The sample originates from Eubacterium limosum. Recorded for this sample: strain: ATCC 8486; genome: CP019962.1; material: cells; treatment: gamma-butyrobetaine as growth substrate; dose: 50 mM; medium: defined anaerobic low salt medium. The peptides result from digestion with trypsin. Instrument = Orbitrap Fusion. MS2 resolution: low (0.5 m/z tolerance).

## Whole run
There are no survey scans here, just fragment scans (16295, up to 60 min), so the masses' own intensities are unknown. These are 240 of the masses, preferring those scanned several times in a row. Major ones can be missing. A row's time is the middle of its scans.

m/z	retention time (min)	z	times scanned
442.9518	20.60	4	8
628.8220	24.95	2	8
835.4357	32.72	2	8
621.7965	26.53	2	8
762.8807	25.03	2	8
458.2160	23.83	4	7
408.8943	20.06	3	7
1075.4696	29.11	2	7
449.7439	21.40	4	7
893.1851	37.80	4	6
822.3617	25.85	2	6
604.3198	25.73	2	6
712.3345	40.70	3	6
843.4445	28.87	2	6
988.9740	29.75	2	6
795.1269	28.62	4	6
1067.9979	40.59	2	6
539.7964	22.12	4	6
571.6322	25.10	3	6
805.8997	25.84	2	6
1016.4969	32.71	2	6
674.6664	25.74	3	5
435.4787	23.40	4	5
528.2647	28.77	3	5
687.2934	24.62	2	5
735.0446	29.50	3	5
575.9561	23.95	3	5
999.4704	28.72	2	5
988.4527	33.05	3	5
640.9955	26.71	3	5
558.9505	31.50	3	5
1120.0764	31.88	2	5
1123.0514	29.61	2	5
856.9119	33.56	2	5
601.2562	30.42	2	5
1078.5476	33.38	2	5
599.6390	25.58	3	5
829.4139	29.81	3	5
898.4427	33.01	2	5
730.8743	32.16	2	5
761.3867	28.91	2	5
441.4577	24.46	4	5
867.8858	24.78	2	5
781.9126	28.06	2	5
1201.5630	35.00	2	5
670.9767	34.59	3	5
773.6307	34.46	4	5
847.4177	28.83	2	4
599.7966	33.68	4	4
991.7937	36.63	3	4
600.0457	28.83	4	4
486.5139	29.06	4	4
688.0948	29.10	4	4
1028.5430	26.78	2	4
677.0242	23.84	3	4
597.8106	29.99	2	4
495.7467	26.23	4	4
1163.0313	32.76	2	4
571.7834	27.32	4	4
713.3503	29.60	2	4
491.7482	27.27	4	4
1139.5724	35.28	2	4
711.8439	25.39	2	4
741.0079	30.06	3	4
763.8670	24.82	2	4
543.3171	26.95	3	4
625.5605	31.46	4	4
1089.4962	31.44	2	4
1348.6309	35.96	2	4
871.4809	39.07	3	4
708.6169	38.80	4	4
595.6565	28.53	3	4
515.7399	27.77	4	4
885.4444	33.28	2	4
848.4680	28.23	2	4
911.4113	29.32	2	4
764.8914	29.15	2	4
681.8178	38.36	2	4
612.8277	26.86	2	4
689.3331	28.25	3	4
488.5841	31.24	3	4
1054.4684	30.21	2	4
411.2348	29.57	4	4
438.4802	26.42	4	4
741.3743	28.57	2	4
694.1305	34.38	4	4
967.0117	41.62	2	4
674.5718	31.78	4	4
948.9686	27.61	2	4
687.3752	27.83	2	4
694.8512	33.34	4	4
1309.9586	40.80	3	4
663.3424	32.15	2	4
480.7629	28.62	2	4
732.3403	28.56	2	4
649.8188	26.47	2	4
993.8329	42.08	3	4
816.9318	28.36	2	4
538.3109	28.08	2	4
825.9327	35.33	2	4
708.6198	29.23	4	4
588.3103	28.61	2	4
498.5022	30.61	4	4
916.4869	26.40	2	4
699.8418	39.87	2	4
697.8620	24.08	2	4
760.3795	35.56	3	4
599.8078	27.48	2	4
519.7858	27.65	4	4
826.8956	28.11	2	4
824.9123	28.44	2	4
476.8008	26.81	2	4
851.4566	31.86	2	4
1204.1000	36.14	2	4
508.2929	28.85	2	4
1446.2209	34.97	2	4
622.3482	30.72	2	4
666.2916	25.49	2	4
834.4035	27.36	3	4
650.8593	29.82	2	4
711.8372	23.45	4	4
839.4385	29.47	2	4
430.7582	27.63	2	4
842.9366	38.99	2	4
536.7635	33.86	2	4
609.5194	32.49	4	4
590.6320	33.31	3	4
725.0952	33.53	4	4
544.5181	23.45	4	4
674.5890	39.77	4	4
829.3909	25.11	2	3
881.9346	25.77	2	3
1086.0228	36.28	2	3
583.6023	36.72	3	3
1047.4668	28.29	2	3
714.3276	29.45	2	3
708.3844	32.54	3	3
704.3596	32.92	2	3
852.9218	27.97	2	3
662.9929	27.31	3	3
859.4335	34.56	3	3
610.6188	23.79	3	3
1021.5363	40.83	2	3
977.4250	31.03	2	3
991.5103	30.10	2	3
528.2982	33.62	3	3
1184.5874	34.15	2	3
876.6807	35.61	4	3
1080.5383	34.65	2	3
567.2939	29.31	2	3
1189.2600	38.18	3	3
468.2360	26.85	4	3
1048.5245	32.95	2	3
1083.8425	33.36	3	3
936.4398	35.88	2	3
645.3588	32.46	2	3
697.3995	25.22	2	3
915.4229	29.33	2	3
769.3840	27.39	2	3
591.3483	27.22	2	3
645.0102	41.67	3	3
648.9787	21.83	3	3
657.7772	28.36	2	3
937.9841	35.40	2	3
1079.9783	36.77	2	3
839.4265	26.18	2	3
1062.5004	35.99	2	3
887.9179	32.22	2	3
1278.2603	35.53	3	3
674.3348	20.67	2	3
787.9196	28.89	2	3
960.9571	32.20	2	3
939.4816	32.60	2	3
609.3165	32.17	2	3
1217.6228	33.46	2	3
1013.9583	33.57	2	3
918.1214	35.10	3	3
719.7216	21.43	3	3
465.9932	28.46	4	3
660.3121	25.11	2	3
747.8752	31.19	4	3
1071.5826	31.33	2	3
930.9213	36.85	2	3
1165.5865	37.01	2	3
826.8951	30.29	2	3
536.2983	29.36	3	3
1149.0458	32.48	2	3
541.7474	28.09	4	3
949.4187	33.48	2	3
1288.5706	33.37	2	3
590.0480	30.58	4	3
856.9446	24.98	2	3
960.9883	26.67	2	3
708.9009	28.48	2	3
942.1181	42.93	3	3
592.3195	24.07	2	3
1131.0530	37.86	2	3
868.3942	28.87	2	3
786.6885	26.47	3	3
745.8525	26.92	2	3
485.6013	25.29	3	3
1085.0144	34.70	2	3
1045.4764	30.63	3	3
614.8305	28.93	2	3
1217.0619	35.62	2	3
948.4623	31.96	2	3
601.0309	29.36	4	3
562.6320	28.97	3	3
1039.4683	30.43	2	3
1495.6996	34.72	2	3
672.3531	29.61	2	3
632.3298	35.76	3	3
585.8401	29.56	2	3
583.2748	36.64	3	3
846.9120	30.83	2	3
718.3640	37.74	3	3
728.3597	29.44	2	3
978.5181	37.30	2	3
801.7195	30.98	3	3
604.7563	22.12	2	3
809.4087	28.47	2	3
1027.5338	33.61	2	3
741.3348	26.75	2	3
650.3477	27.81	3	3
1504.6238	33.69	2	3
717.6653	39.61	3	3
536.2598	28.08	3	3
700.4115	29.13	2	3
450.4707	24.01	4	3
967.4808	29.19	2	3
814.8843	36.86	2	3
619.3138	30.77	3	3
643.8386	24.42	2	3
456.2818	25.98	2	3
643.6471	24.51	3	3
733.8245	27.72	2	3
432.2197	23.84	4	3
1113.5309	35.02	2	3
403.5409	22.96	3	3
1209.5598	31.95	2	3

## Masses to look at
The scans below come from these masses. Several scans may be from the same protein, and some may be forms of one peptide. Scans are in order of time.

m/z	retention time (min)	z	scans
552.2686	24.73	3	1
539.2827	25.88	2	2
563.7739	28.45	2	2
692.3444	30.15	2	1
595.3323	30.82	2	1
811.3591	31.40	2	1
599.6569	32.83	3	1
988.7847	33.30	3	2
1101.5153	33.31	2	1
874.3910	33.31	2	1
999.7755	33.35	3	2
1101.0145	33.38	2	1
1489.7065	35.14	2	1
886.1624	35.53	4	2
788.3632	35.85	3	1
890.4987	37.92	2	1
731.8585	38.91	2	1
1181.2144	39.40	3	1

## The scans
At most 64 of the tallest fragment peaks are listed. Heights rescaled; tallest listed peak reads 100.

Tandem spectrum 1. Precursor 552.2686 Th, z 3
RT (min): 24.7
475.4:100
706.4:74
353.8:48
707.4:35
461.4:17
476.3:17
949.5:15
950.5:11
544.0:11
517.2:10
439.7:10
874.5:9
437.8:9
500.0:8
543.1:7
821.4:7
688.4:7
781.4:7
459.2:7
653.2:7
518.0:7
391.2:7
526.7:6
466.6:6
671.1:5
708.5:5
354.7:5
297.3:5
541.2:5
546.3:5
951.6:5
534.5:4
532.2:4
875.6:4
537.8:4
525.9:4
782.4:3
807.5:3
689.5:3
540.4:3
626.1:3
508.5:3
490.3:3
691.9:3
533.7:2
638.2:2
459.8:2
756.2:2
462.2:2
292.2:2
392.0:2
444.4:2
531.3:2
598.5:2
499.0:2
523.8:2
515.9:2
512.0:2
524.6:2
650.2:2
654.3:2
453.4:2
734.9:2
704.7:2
Assignment: KTEMYQPAPGFTER (almost certain)
Source protein: Carbohydrate kinase (B2M23_20665, A0AAC9QXZ4)
Fragment ions:
475.4  b8^2+
706.4  y6
353.8  y6^2+
707.4  y6 isotope
949.5  b8
950.5  b8 isotope
439.7  b7^2+
874.5  y8
437.8  y8^2+
688.4  y6-H2O
781.4  b6
875.6  y8 isotope
782.4  b6 isotope
689.5  y6-H2O isotope
490.3  b4
523.8  b9^2+

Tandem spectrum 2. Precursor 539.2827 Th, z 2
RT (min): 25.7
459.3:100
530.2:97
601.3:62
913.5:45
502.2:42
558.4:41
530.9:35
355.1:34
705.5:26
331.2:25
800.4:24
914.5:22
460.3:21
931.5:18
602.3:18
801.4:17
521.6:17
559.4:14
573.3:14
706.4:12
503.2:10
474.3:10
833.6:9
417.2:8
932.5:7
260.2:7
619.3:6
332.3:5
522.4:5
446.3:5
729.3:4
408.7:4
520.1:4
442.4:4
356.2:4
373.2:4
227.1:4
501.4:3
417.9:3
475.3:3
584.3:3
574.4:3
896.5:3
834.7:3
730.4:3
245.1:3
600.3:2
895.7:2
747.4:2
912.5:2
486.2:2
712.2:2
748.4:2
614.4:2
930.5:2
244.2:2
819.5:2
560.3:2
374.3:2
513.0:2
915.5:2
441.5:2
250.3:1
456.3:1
Assignment: EDQFVQAIK (almost certain)
Source protein: Methyltransferase (B2M23_16855, A0AAC9QX04)
Fragment ions:
459.3  y4
530.2  parent-H2O^2+
601.3  b5-H2O
913.5  b8-H2O
502.2  b4-H2O
558.4  y5
355.1  b3-H2O
705.5  y6
331.2  y3
800.4  b7-H2O
460.3  y4 isotope
931.5  b8
559.4  y5 isotope
706.4  y6 isotope
833.6  y7
932.5  b8 isotope
260.2  y2
619.3  b5
729.3  b6-H2O
520.1  b4
442.4  y4-NH3
373.2  b3
227.1  b2-H2O
834.7  y7 isotope
245.1  b2
747.4  b6
930.5  y8-H2O

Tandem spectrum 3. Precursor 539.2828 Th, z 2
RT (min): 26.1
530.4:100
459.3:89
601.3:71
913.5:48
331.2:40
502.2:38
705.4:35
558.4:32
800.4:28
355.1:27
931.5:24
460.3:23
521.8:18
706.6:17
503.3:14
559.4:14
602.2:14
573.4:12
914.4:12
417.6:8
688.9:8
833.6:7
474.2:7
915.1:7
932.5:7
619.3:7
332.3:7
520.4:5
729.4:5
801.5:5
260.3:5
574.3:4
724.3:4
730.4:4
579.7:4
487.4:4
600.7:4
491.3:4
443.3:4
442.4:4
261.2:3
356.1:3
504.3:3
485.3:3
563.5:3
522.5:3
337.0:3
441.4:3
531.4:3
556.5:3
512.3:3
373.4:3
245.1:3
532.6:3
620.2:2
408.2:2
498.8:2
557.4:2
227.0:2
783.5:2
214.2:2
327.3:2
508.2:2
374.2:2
The same precursor as scan 2 and at about the same time. Recurring here: that scan's b5, b8, y2, y3, y4, y5, y6 and y7.
Assignment: EDQFVQAIK (almost certain)
Source protein: Methyltransferase (B2M23_16855, A0AAC9QX04)
Fragment ions:
530.4  parent-H2O^2+
459.3  y4
601.3  b5-H2O
913.5  b8-H2O
331.2  y3
502.2  b4-H2O
705.4  y6
558.4  y5
800.4  b7-H2O
355.1  b3-H2O
931.5  b8
460.3  y4 isotope
706.6  y6 isotope
503.3  b4-H2O isotope
559.4  y5 isotope
833.6  y7
932.5  b8 isotope
619.3  b5
729.4  b6-H2O
260.3  y2
245.1  b2
620.2  b5 isotope
227.0  b2-H2O

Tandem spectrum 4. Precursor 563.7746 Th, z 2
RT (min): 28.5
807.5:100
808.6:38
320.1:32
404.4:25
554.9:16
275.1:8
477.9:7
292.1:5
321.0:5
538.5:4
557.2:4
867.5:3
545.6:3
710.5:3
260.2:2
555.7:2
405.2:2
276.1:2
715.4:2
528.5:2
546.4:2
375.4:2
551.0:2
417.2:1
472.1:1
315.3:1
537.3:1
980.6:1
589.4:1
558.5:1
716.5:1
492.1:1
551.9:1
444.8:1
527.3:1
Assignment: DGFPTAYDIK (almost certain)
Source protein: GntR family transcriptional regulator (B2M23_05765, A0A0U2WQM6)
Fragment ions:
807.5  y7
808.6  y7 isotope
320.1  b3
404.4  y7^2+
554.9  parent-H2O^2+
477.9  y8^2+
292.1  a3
538.5  y4
867.5  b8
710.5  y6
260.2  y2

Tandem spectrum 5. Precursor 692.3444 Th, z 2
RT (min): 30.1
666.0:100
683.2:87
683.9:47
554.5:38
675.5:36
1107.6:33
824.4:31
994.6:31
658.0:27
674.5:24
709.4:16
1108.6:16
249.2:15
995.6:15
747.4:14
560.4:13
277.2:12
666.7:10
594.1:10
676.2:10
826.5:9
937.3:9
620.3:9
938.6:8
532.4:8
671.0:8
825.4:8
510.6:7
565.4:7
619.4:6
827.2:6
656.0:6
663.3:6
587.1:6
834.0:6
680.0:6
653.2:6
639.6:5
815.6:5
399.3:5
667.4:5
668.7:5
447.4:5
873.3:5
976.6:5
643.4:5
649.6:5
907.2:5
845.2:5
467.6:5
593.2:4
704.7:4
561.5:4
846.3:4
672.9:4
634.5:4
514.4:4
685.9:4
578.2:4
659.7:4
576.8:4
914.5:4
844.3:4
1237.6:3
Assignment: YLLGLDN(deam)GGTMTK (more likely than not)
Source protein: Carbohydrate kinase (B2M23_20665, A0AAC9QXZ4), if the peptide is right
Fragment ions:
683.2  parent-H2O^2+
554.5  y11^2+
675.5  b6
1107.6  y11
824.4  y8
994.6  y10
709.4  y7
1108.6  y11 isotope
249.2  a2
995.6  y10 isotope
560.4  b5
277.2  b2
937.3  y9
532.4  a5
825.4  y8 isotope
447.4  b4
561.5  b5 isotope
1237.6  b12

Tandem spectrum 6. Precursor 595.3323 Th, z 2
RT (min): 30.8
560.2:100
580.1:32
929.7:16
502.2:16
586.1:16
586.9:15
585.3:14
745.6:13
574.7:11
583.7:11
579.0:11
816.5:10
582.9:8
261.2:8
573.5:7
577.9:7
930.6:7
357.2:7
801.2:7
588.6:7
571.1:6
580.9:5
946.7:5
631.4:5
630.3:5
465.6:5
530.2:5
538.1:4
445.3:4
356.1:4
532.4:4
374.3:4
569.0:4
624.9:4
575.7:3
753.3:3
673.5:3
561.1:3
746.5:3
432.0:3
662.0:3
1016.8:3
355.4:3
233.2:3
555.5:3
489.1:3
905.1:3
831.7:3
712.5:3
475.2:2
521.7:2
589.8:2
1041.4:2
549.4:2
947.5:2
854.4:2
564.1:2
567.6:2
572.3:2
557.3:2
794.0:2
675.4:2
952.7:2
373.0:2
Assignment: IFLADGDALVR (almost certain)
Source protein: Radical SAM protein (B2M23_19360, A0AAC9QXU8)
Fragment ions:
560.2  b5
929.7  y9
586.1  parent-H2O^2+
745.6  y7
816.5  y8
261.2  b2
930.6  y9 isotope
630.3  y6
445.3  b4
374.3  b3
561.1  b5 isotope
746.5  y7 isotope
233.2  a2

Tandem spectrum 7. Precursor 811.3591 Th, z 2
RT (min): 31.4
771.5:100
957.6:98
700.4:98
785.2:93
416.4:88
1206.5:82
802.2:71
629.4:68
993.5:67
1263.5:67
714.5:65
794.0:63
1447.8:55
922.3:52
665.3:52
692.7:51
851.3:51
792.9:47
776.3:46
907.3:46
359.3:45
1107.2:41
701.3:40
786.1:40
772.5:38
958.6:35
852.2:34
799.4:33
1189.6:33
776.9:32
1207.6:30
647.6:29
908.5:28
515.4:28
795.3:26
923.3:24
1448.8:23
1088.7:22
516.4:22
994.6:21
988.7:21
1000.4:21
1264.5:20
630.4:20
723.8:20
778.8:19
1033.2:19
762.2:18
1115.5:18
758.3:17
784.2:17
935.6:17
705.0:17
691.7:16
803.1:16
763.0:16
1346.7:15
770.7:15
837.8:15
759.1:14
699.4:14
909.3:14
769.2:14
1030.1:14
Assignment: DC(cam)EEMWAANVGAIR (almost certain)
Source protein: Carbohydrate kinase (B2M23_20665, A0AAC9QXZ4)
Fragment ions:
771.5  y8
957.6  y9
700.4  y7
416.4  y4
1206.5  b10
802.2  parent-H2O^2+
629.4  y6
993.5  b8
1263.5  b11
1447.8  b13
922.3  b7
665.3  b5
851.3  b6
359.3  y3
701.3  y7 isotope
772.5  y8 isotope
958.6  y9 isotope
852.2  b6 isotope
1207.6  b10 isotope
515.4  y5
923.3  b7 isotope
1448.8  b13 isotope
1088.7  y10
994.6  b8 isotope
1264.5  b11 isotope
630.4  y6 isotope
1346.7  y12

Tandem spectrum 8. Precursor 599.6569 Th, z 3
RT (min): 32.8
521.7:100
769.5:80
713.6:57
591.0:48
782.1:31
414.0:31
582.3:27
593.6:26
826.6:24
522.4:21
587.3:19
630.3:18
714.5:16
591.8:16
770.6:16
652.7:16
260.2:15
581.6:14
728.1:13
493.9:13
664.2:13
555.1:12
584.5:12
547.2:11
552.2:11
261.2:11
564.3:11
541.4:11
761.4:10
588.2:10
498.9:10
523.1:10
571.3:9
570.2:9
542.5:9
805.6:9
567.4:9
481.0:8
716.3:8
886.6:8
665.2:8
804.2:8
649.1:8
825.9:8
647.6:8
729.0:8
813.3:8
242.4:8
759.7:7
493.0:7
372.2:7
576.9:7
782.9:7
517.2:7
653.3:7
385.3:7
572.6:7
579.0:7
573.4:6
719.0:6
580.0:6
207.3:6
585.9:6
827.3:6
Assignment: SFHVRPLEDVIEDLK (almost certain)
Source protein: Radical SAM protein (B2M23_19360, A0AAC9QXU8)
Fragment ions:
521.7  y13^3+
769.5  b13^2+
713.6  y12^2+
591.0  b10^2+
782.1  y13^2+
260.2  y2
664.2  y11^2+
541.4  b9^2+
481.0  y8^2+
716.3  y6
825.9  b14^2+
647.6  b11^2+
372.2  b3
576.9  y10-H2O^2+
207.3  a2
585.9  y10^2+

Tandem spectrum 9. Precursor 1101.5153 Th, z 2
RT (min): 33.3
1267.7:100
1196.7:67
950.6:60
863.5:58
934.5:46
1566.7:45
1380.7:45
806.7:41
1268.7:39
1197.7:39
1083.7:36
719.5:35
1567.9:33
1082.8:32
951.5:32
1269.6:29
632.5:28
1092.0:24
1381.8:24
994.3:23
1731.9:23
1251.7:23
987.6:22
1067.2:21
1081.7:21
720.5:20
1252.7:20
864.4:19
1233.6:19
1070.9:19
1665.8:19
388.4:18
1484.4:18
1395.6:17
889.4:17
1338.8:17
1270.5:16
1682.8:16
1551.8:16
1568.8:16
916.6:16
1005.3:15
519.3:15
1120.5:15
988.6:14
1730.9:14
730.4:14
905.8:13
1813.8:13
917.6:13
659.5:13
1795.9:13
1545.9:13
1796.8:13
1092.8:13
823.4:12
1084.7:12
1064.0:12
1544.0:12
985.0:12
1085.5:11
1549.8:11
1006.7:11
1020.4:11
Assignment: LTGEAYGEIADMSGSSLMNVR picked at isotope +1 (almost certain)
Source protein: Carbohydrate kinase (B2M23_20665, A0AAC9QXZ4)
Fragment ions:
1267.7  y12
1196.7  y11
950.6  y9
863.5  y8
934.5  b9
1566.7  y15
1380.7  y13
806.7  y7
1268.7  y12 isotope
1197.7  y11 isotope
719.5  y6
1567.9  y15 isotope
951.5  y9 isotope
632.5  y5
1092.0  parent-H2O^2+
1381.8  y13 isotope
994.3  y19^2+
1251.7  b12
987.6  b10-H2O
1081.7  y10
720.5  y6 isotope
1252.7  b12 isotope
864.4  y8 isotope
1233.6  b12-H2O
388.4  y3
1395.6  b14
1338.8  b13
1682.8  b17
1551.8  b16-H2O
916.6  b9-H2O
519.3  y4
1120.5  b11
988.6  b10-H2O isotope
1813.8  b18
1795.9  b18-H2O
1796.8  b18-H2O isotope
1549.8  y15-NH3

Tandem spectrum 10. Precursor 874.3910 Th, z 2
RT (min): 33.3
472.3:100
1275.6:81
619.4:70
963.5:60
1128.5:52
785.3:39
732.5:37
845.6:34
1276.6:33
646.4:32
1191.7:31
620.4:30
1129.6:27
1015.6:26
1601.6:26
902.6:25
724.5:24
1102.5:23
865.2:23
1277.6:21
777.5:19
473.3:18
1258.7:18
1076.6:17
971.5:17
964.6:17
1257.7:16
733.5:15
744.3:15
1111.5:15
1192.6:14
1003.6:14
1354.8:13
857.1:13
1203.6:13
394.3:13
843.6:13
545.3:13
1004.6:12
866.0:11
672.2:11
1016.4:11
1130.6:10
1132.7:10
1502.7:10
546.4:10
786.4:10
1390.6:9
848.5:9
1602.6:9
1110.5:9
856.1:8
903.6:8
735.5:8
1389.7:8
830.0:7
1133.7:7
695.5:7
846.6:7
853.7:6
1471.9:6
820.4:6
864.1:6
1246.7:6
Assignment: DYDYDIDAMTGEIVK (almost certain)
Source protein: PepSY domain-containing protein (B2M23_00430, A0AAC9W1I4)
Fragment ions:
963.5  y9
785.3  b6
646.4  y6
1191.7  y11
1601.6  b14
1102.5  b9
777.5  y7
1076.6  y10
971.5  b8
964.6  y9 isotope
1192.6  y11 isotope
1354.8  y12
1203.6  b10
394.3  b3
545.3  y5
672.2  b5
1502.7  b13
786.4  b6 isotope
848.5  y8
1602.6  b14 isotope
735.5  y13^2+
1389.7  b12

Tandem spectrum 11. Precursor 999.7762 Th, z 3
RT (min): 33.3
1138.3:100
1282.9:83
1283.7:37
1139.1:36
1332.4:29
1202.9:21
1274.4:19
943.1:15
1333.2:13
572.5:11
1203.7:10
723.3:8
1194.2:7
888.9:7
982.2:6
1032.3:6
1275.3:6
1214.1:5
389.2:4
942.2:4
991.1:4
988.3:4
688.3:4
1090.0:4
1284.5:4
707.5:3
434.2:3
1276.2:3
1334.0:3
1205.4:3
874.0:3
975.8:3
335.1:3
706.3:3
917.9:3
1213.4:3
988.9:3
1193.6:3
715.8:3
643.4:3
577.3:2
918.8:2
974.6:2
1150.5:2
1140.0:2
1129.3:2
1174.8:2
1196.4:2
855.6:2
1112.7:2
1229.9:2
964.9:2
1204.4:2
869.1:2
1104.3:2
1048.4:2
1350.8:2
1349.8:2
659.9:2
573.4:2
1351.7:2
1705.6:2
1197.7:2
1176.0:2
Assignment: GNYVC(cam)EPDLDQYILHYNEMAPGNER (almost certain)
Source protein: GntR family transcriptional regulator (B2M23_05765, A0A0U2WQM6)
Fragment ions:
1138.3  y19^2+
1282.9  y21^2+
1332.4  y22^2+
1202.9  y20^2+
1274.4  b11-NH3 or y21-NH3^2+
943.1  y23^3+
572.5  y5
723.3  b6
1032.3  y17^2+
991.1  b16^2+
434.2  b4
335.1  b3
706.3  b6-NH3
917.9  y15^2+
1213.4  b20^2+
715.8  y12^2+
643.4  y6
577.3  b5-NH3
1112.7  b18^2+
1048.4  b9
573.4  y5 isotope

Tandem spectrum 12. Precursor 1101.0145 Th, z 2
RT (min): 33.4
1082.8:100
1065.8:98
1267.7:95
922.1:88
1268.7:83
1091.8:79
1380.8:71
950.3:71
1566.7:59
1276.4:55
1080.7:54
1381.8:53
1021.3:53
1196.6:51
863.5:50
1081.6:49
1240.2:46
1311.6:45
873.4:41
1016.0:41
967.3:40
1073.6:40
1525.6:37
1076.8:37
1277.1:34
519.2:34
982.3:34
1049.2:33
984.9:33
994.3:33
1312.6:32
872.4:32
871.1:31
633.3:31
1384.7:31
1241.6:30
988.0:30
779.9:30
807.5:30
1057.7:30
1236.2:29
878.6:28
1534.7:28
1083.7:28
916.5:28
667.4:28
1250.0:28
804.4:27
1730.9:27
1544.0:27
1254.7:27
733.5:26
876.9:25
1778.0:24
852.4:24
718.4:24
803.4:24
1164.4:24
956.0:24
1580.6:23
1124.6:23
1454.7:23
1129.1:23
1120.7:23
Assignment: LTGEAYGEIADMSGSSLMNVR (highly likely)
Source protein: Carbohydrate kinase (B2M23_20665, A0AAC9QXZ4)
Fragment ions:
1267.7  y12
1268.7  y12 isotope
1091.8  parent-H2O^2+
1380.8  y13
1566.7  y15
1381.8  y13 isotope
1196.6  y11
863.5  y8
1081.6  y10
519.2  y4
994.3  y19^2+
916.5  b9-H2O
804.4  b8-NH3
803.4  b8-H2O
1454.7  a15
1120.7  b11

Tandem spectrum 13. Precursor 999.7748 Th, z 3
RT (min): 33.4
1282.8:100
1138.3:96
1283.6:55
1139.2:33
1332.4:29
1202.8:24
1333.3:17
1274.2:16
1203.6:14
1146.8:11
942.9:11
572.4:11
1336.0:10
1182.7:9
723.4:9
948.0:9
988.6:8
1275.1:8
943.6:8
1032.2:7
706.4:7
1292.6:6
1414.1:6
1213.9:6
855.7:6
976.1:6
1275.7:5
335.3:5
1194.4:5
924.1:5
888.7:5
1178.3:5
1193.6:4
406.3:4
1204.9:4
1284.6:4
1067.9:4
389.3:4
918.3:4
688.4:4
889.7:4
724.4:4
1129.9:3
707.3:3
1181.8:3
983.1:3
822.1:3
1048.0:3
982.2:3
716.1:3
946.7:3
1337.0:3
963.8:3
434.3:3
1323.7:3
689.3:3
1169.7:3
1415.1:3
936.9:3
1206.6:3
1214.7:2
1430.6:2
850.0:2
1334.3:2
Same precursor as scan 11 and at about the same time. Shared peaks include that scan's y5, y12^2+, y17^2+, y19^2+, y20^2+, y21^2+, y22^2+ and y23^3+.
Assignment: GNYVC(cam)EPDLDQYILHYNEMAPGNER (highly likely)
Source protein: GntR family transcriptional regulator (B2M23_05765, A0A0U2WQM6)
Fragment ions:
1282.8  y21^2+
1138.3  y19^2+
1332.4  y22^2+
1202.8  y20^2+
942.9  y23^3+
572.4  y5
723.4  b6
1032.2  y17^2+
335.3  b3
1178.3  b19^2+
724.4  b6 isotope
1048.0  b17^2+
716.1  y12^2+
434.3  b4
1430.6  y12

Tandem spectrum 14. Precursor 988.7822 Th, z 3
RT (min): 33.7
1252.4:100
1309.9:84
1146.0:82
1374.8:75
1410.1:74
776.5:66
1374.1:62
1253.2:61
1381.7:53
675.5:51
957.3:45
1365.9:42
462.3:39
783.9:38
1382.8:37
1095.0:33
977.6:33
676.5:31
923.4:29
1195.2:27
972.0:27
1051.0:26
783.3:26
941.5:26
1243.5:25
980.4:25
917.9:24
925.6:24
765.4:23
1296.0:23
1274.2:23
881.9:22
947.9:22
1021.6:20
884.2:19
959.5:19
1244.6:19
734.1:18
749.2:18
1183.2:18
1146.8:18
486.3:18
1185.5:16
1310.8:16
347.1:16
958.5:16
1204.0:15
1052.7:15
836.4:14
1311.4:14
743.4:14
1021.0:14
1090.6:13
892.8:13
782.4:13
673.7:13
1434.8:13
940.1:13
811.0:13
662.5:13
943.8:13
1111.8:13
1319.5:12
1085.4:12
Assignment: KMESANYSDDGIATVSLEEFTNVDEAK picked at isotope +1 (highly likely)
Source protein: Uncharacterized protein (B2M23_12640, A0AAC9QVF2)
Fragment ions:
776.5  y7
1374.1  b25^2+
1381.7  y12
675.5  y6
462.3  y4
923.4  y8
347.1  y3
1052.7  y9
1021.0  b19^2+

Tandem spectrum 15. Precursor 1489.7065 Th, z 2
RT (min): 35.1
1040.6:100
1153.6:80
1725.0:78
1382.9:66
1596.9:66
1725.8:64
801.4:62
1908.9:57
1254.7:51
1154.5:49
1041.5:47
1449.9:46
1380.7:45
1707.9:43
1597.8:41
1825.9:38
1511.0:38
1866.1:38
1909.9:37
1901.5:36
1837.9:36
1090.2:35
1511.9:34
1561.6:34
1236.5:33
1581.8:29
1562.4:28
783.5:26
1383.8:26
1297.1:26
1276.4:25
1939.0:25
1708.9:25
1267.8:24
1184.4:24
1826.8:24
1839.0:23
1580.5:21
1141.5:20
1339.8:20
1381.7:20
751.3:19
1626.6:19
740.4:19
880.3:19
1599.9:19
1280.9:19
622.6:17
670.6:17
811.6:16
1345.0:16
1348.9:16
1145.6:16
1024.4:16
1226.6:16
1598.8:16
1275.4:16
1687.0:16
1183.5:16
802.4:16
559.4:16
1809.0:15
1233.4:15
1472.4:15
Assignment: ITSQELEPGDAIQSENLLC(cam)EEFNVSR (almost certain)
Source protein: GntR family transcriptional regulator (B2M23_05765, A0A0U2WQM6)
Fragment ions:
1040.6  y8
1153.6  y9
1725.0  y14
1382.9  y24^2+
1596.9  y13
801.4  b7
1908.9  y16
1254.7  b12
1154.5  y9 isotope
1041.5  y8 isotope
1380.7  y11
1597.8  y13 isotope
1825.9  b17
1909.9  y16 isotope
1837.9  y15
1581.8  b15-NH3
783.5  b7-H2O
1939.0  b18
1826.8  b17 isotope
1839.0  y15 isotope
1141.5  b11
1381.7  y11 isotope
751.3  y6
880.3  y7
1226.6  a12
1275.4  y22^2+
802.4  b7 isotope
559.4  b5

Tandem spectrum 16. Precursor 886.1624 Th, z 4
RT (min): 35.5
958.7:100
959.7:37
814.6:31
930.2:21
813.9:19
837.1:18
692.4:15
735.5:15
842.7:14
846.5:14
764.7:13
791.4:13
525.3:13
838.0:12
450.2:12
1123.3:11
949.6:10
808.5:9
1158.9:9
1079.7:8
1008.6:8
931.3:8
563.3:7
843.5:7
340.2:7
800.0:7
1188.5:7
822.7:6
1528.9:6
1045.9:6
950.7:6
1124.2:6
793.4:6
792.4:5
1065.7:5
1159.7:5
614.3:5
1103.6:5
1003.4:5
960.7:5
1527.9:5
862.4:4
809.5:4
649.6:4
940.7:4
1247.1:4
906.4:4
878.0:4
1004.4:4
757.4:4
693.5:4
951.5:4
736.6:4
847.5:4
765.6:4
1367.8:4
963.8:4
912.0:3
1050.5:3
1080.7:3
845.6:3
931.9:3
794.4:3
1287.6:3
Assignment: IIIGGAPISQEFADDVGADGYSEDASTAVELC(cam)DR (almost certain)
Source protein: Methyltransferase (B2M23_16855, A0AAC9QX04)
Fragment ions:
958.7  y18^2+
930.2  y17^2+
813.9  b16^2+
837.1  y15^2+
692.4  y5
735.5  b8
842.7  b17^2+
764.7  b15^2+
791.4  y6
525.3  b6
450.2  y3
1123.3  y21^2+
949.6  y18-H2O^2+
808.5  y14^2+
1158.9  y22^2+
1079.7  b11
563.3  y4
340.2  b3
822.7  b9
792.4  y6 isotope
1065.7  y20^2+
1103.6  y10-H2O
1527.9  b15
862.4  y7
878.0  b18^2+
693.5  y5 isotope
736.6  b8 isotope
1050.5  y9
1080.7  b11 isotope
1287.6  y24-H2O^2+

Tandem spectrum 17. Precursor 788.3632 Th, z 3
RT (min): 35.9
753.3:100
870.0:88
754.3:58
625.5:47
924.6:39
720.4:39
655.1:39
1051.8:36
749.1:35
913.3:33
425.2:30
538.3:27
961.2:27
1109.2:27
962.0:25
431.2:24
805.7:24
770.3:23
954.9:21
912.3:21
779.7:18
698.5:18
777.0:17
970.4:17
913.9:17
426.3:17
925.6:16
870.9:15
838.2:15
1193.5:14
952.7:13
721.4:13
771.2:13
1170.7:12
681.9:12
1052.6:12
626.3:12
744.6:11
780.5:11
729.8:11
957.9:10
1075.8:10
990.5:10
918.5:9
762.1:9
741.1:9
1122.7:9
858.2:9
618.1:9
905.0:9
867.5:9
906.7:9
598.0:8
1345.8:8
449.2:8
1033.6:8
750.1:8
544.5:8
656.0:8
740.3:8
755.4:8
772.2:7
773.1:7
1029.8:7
Assignment: DVC(cam)YDKDLLADMGLESIYDK (almost certain)
Source protein: Carbohydrate kinase (B2M23_20665, A0AAC9QXZ4)
Fragment ions:
870.0  b15^2+
625.5  y5
924.6  y8
720.4  b12^2+
655.1  b11^2+
1051.8  b18^2+
749.1  b13^2+
913.3  b16^2+ or y16^2+
425.2  y3
538.3  y4 or b4
961.2  b17-H2O^2+
1109.2  b19^2+
805.7  b14^2+
970.4  b17^2+
925.6  y8 isotope
1193.5  b10
1170.7  y10
626.3  y5 isotope
1122.7  b9
867.5  y7

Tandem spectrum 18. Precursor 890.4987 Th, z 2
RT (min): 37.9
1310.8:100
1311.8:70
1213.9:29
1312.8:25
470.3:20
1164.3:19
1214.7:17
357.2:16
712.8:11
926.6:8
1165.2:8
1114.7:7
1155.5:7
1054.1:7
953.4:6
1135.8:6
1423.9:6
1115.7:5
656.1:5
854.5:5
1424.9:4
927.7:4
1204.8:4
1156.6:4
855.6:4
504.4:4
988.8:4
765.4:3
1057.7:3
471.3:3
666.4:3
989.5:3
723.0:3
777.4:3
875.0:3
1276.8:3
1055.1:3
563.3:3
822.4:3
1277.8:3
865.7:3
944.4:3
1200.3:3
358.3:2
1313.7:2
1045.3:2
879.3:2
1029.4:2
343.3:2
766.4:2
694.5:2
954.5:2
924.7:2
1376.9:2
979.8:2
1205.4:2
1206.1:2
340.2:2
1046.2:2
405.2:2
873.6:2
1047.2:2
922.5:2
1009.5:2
Assignment: NLEIPVGMPLLVVEEK (almost certain)
Source protein: GntR family transcriptional regulator (B2M23_05765, A0A0U2WQM6)
Fragment ions:
1310.8  y12
1311.8  y12 isotope
1213.9  y11
470.3  b4
1214.7  y11 isotope
357.2  b3
712.8  y13^2+
926.6  y8
1114.7  y10
1423.9  y13
1115.7  y10 isotope
656.1  y12^2+
854.5  b8
1424.9  y13 isotope
927.7  y8 isotope
504.4  y4
1057.7  y9
471.3  b4 isotope
666.4  b6
1276.8  b12
1277.8  b12 isotope
358.3  b3 isotope
340.2  b3-NH3
405.2  y3

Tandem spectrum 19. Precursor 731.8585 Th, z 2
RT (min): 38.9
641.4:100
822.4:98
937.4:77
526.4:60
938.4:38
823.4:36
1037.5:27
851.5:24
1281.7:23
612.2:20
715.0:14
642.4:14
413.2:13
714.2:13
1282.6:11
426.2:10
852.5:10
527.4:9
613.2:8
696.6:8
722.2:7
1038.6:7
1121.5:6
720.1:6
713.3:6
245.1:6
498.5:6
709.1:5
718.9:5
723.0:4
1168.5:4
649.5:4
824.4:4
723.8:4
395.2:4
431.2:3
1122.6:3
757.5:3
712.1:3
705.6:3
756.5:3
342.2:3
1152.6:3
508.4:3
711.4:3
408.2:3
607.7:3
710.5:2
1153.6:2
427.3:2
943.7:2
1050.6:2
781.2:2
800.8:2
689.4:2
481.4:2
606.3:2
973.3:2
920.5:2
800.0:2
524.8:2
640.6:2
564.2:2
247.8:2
Assignment: VIEALDPIWDEY (almost certain)
Source protein: Carbohydrate kinase (B2M23_20665, A0AAC9QXZ4)
Fragment ions:
641.4  b6
822.4  y6
937.4  y7
526.4  b5
938.4  y7 isotope
823.4  y6 isotope
1037.5  b9
851.5  b8
1281.7  b11
612.2  y4
642.4  b6 isotope
413.2  b4
1282.6  b11 isotope
426.2  y3
852.5  b8 isotope
527.4  b5 isotope
613.2  y4 isotope
1038.6  b9 isotope
1121.5  y9
498.5  a5
395.2  b4-H2O
1122.6  y9 isotope
342.2  b3
1152.6  b10
508.4  b5-H2O
408.2  y3-H2O
1153.6  b10 isotope
427.3  y3 isotope
1050.6  y8

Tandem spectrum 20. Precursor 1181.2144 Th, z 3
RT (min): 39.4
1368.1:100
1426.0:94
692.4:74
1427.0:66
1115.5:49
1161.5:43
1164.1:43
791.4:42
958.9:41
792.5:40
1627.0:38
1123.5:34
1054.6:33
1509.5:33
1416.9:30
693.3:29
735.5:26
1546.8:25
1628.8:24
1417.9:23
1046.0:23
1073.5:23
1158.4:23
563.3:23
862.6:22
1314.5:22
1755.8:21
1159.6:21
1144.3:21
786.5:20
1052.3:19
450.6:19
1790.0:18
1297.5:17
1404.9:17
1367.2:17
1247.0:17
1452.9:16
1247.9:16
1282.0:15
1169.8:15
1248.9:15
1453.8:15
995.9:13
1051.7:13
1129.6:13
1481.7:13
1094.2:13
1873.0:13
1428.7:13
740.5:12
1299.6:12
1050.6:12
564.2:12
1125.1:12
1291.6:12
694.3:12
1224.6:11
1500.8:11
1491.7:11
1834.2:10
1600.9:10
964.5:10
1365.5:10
Same neutral mass as scan 16, at another charge, but 4 min later. The peaks in common include scan 16's b8, y4, y5, y6, y7, y9 and y22^2+.
Assignment: IIIGGAPISQEFADDVGADGYSEDASTAVELC(cam)DR (highly likely)
Source protein: Methyltransferase (B2M23_16855, A0AAC9QX04)
Fragment ions:
1426.0  b29^2+
692.4  y5
791.4  y6
1627.0  b32^2+
1509.5  y28^2+
1416.9  b29-H2O^2+
693.3  y5 isotope
735.5  b8
1546.8  b31^2+
1158.4  y22^2+
563.3  y4
862.6  y7
1367.2  b28-H2O^2+
1247.0  b25^2+
1050.6  y9
1365.5  y12

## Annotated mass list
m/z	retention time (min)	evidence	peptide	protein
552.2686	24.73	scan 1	KTEMYQPAPGFTER	Carbohydrate kinase (A0AAC9QXZ4)
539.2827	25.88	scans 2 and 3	EDQFVQAIK	Methyltransferase (A0AAC9QX04)
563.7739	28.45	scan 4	DGFPTAYDIK	GntR family transcriptional regulator (A0A0U2WQM6)
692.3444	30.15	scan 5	YLLGLDN(deam)GGTMTK (uncertain)	Carbohydrate kinase (A0AAC9QXZ4), if the peptide is right
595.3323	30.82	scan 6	IFLADGDALVR	Radical SAM protein (A0AAC9QXU8)
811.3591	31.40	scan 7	DC(cam)EEMWAANVGAIR	Carbohydrate kinase (A0AAC9QXZ4)
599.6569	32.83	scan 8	SFHVRPLEDVIEDLK	Radical SAM protein (A0AAC9QXU8)
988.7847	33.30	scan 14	KMESANYSDDGIATVSLEEFTNVDEAK picked at isotope +1	Uncharacterized protein (A0AAC9QVF2)
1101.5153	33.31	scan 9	LTGEAYGEIADMSGSSLMNVR picked at isotope +1	Carbohydrate kinase (A0AAC9QXZ4)
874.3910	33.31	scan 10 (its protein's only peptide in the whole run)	DYDYDIDAMTGEIVK	PepSY domain-containing protein (A0AAC9W1I4) (rests on one peptide)
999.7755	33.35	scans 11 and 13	GNYVC(cam)EPDLDQYILHYNEMAPGNER	GntR family transcriptional regulator (A0A0U2WQM6)
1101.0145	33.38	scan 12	LTGEAYGEIADMSGSSLMNVR	Carbohydrate kinase (A0AAC9QXZ4)
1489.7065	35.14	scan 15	ITSQELEPGDAIQSENLLC(cam)EEFNVSR	GntR family transcriptional regulator (A0A0U2WQM6)
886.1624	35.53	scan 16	IIIGGAPISQEFADDVGADGYSEDASTAVELC(cam)DR	Methyltransferase (A0AAC9QX04)
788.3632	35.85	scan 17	DVC(cam)YDKDLLADMGLESIYDK	Carbohydrate kinase (A0AAC9QXZ4)
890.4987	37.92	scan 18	NLEIPVGMPLLVVEEK	GntR family transcriptional regulator (A0A0U2WQM6)
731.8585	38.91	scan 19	VIEALDPIWDEY	Carbohydrate kinase (A0AAC9QXZ4)
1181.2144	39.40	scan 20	IIIGGAPISQEFADDVGADGYSEDASTAVELC(cam)DR	Methyltransferase (A0AAC9QX04)

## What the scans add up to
- Scans 1, 7, 9, 12, 17 and 19: 5 peptides of Carbohydrate kinase (B2M23_20665, A0AAC9QXZ4). These scans cover residues 33-60, 167-207 and 488-499 of its 499 residues. Scan 5 may belong here too.
- Scans 2, 3, 16 and 20: 2 peptides of Methyltransferase (B2M23_16855, A0AAC9QX04). These scans cover residues 128-136 and 174-207 of its 211 residues.
- Scans 4, 11, 13, 15 and 18: 4 peptides of GntR family transcriptional regulator (B2M23_05765, A0A0U2WQM6). These scans cover residues 17-42, 65-89, 129-138 and 189-204 of its 234 residues.
- Scans 6 and 8: 2 peptides of Radical SAM protein (B2M23_19360, A0AAC9QXU8). These scans cover residues 40-54 and 66-76 of its 294 residues.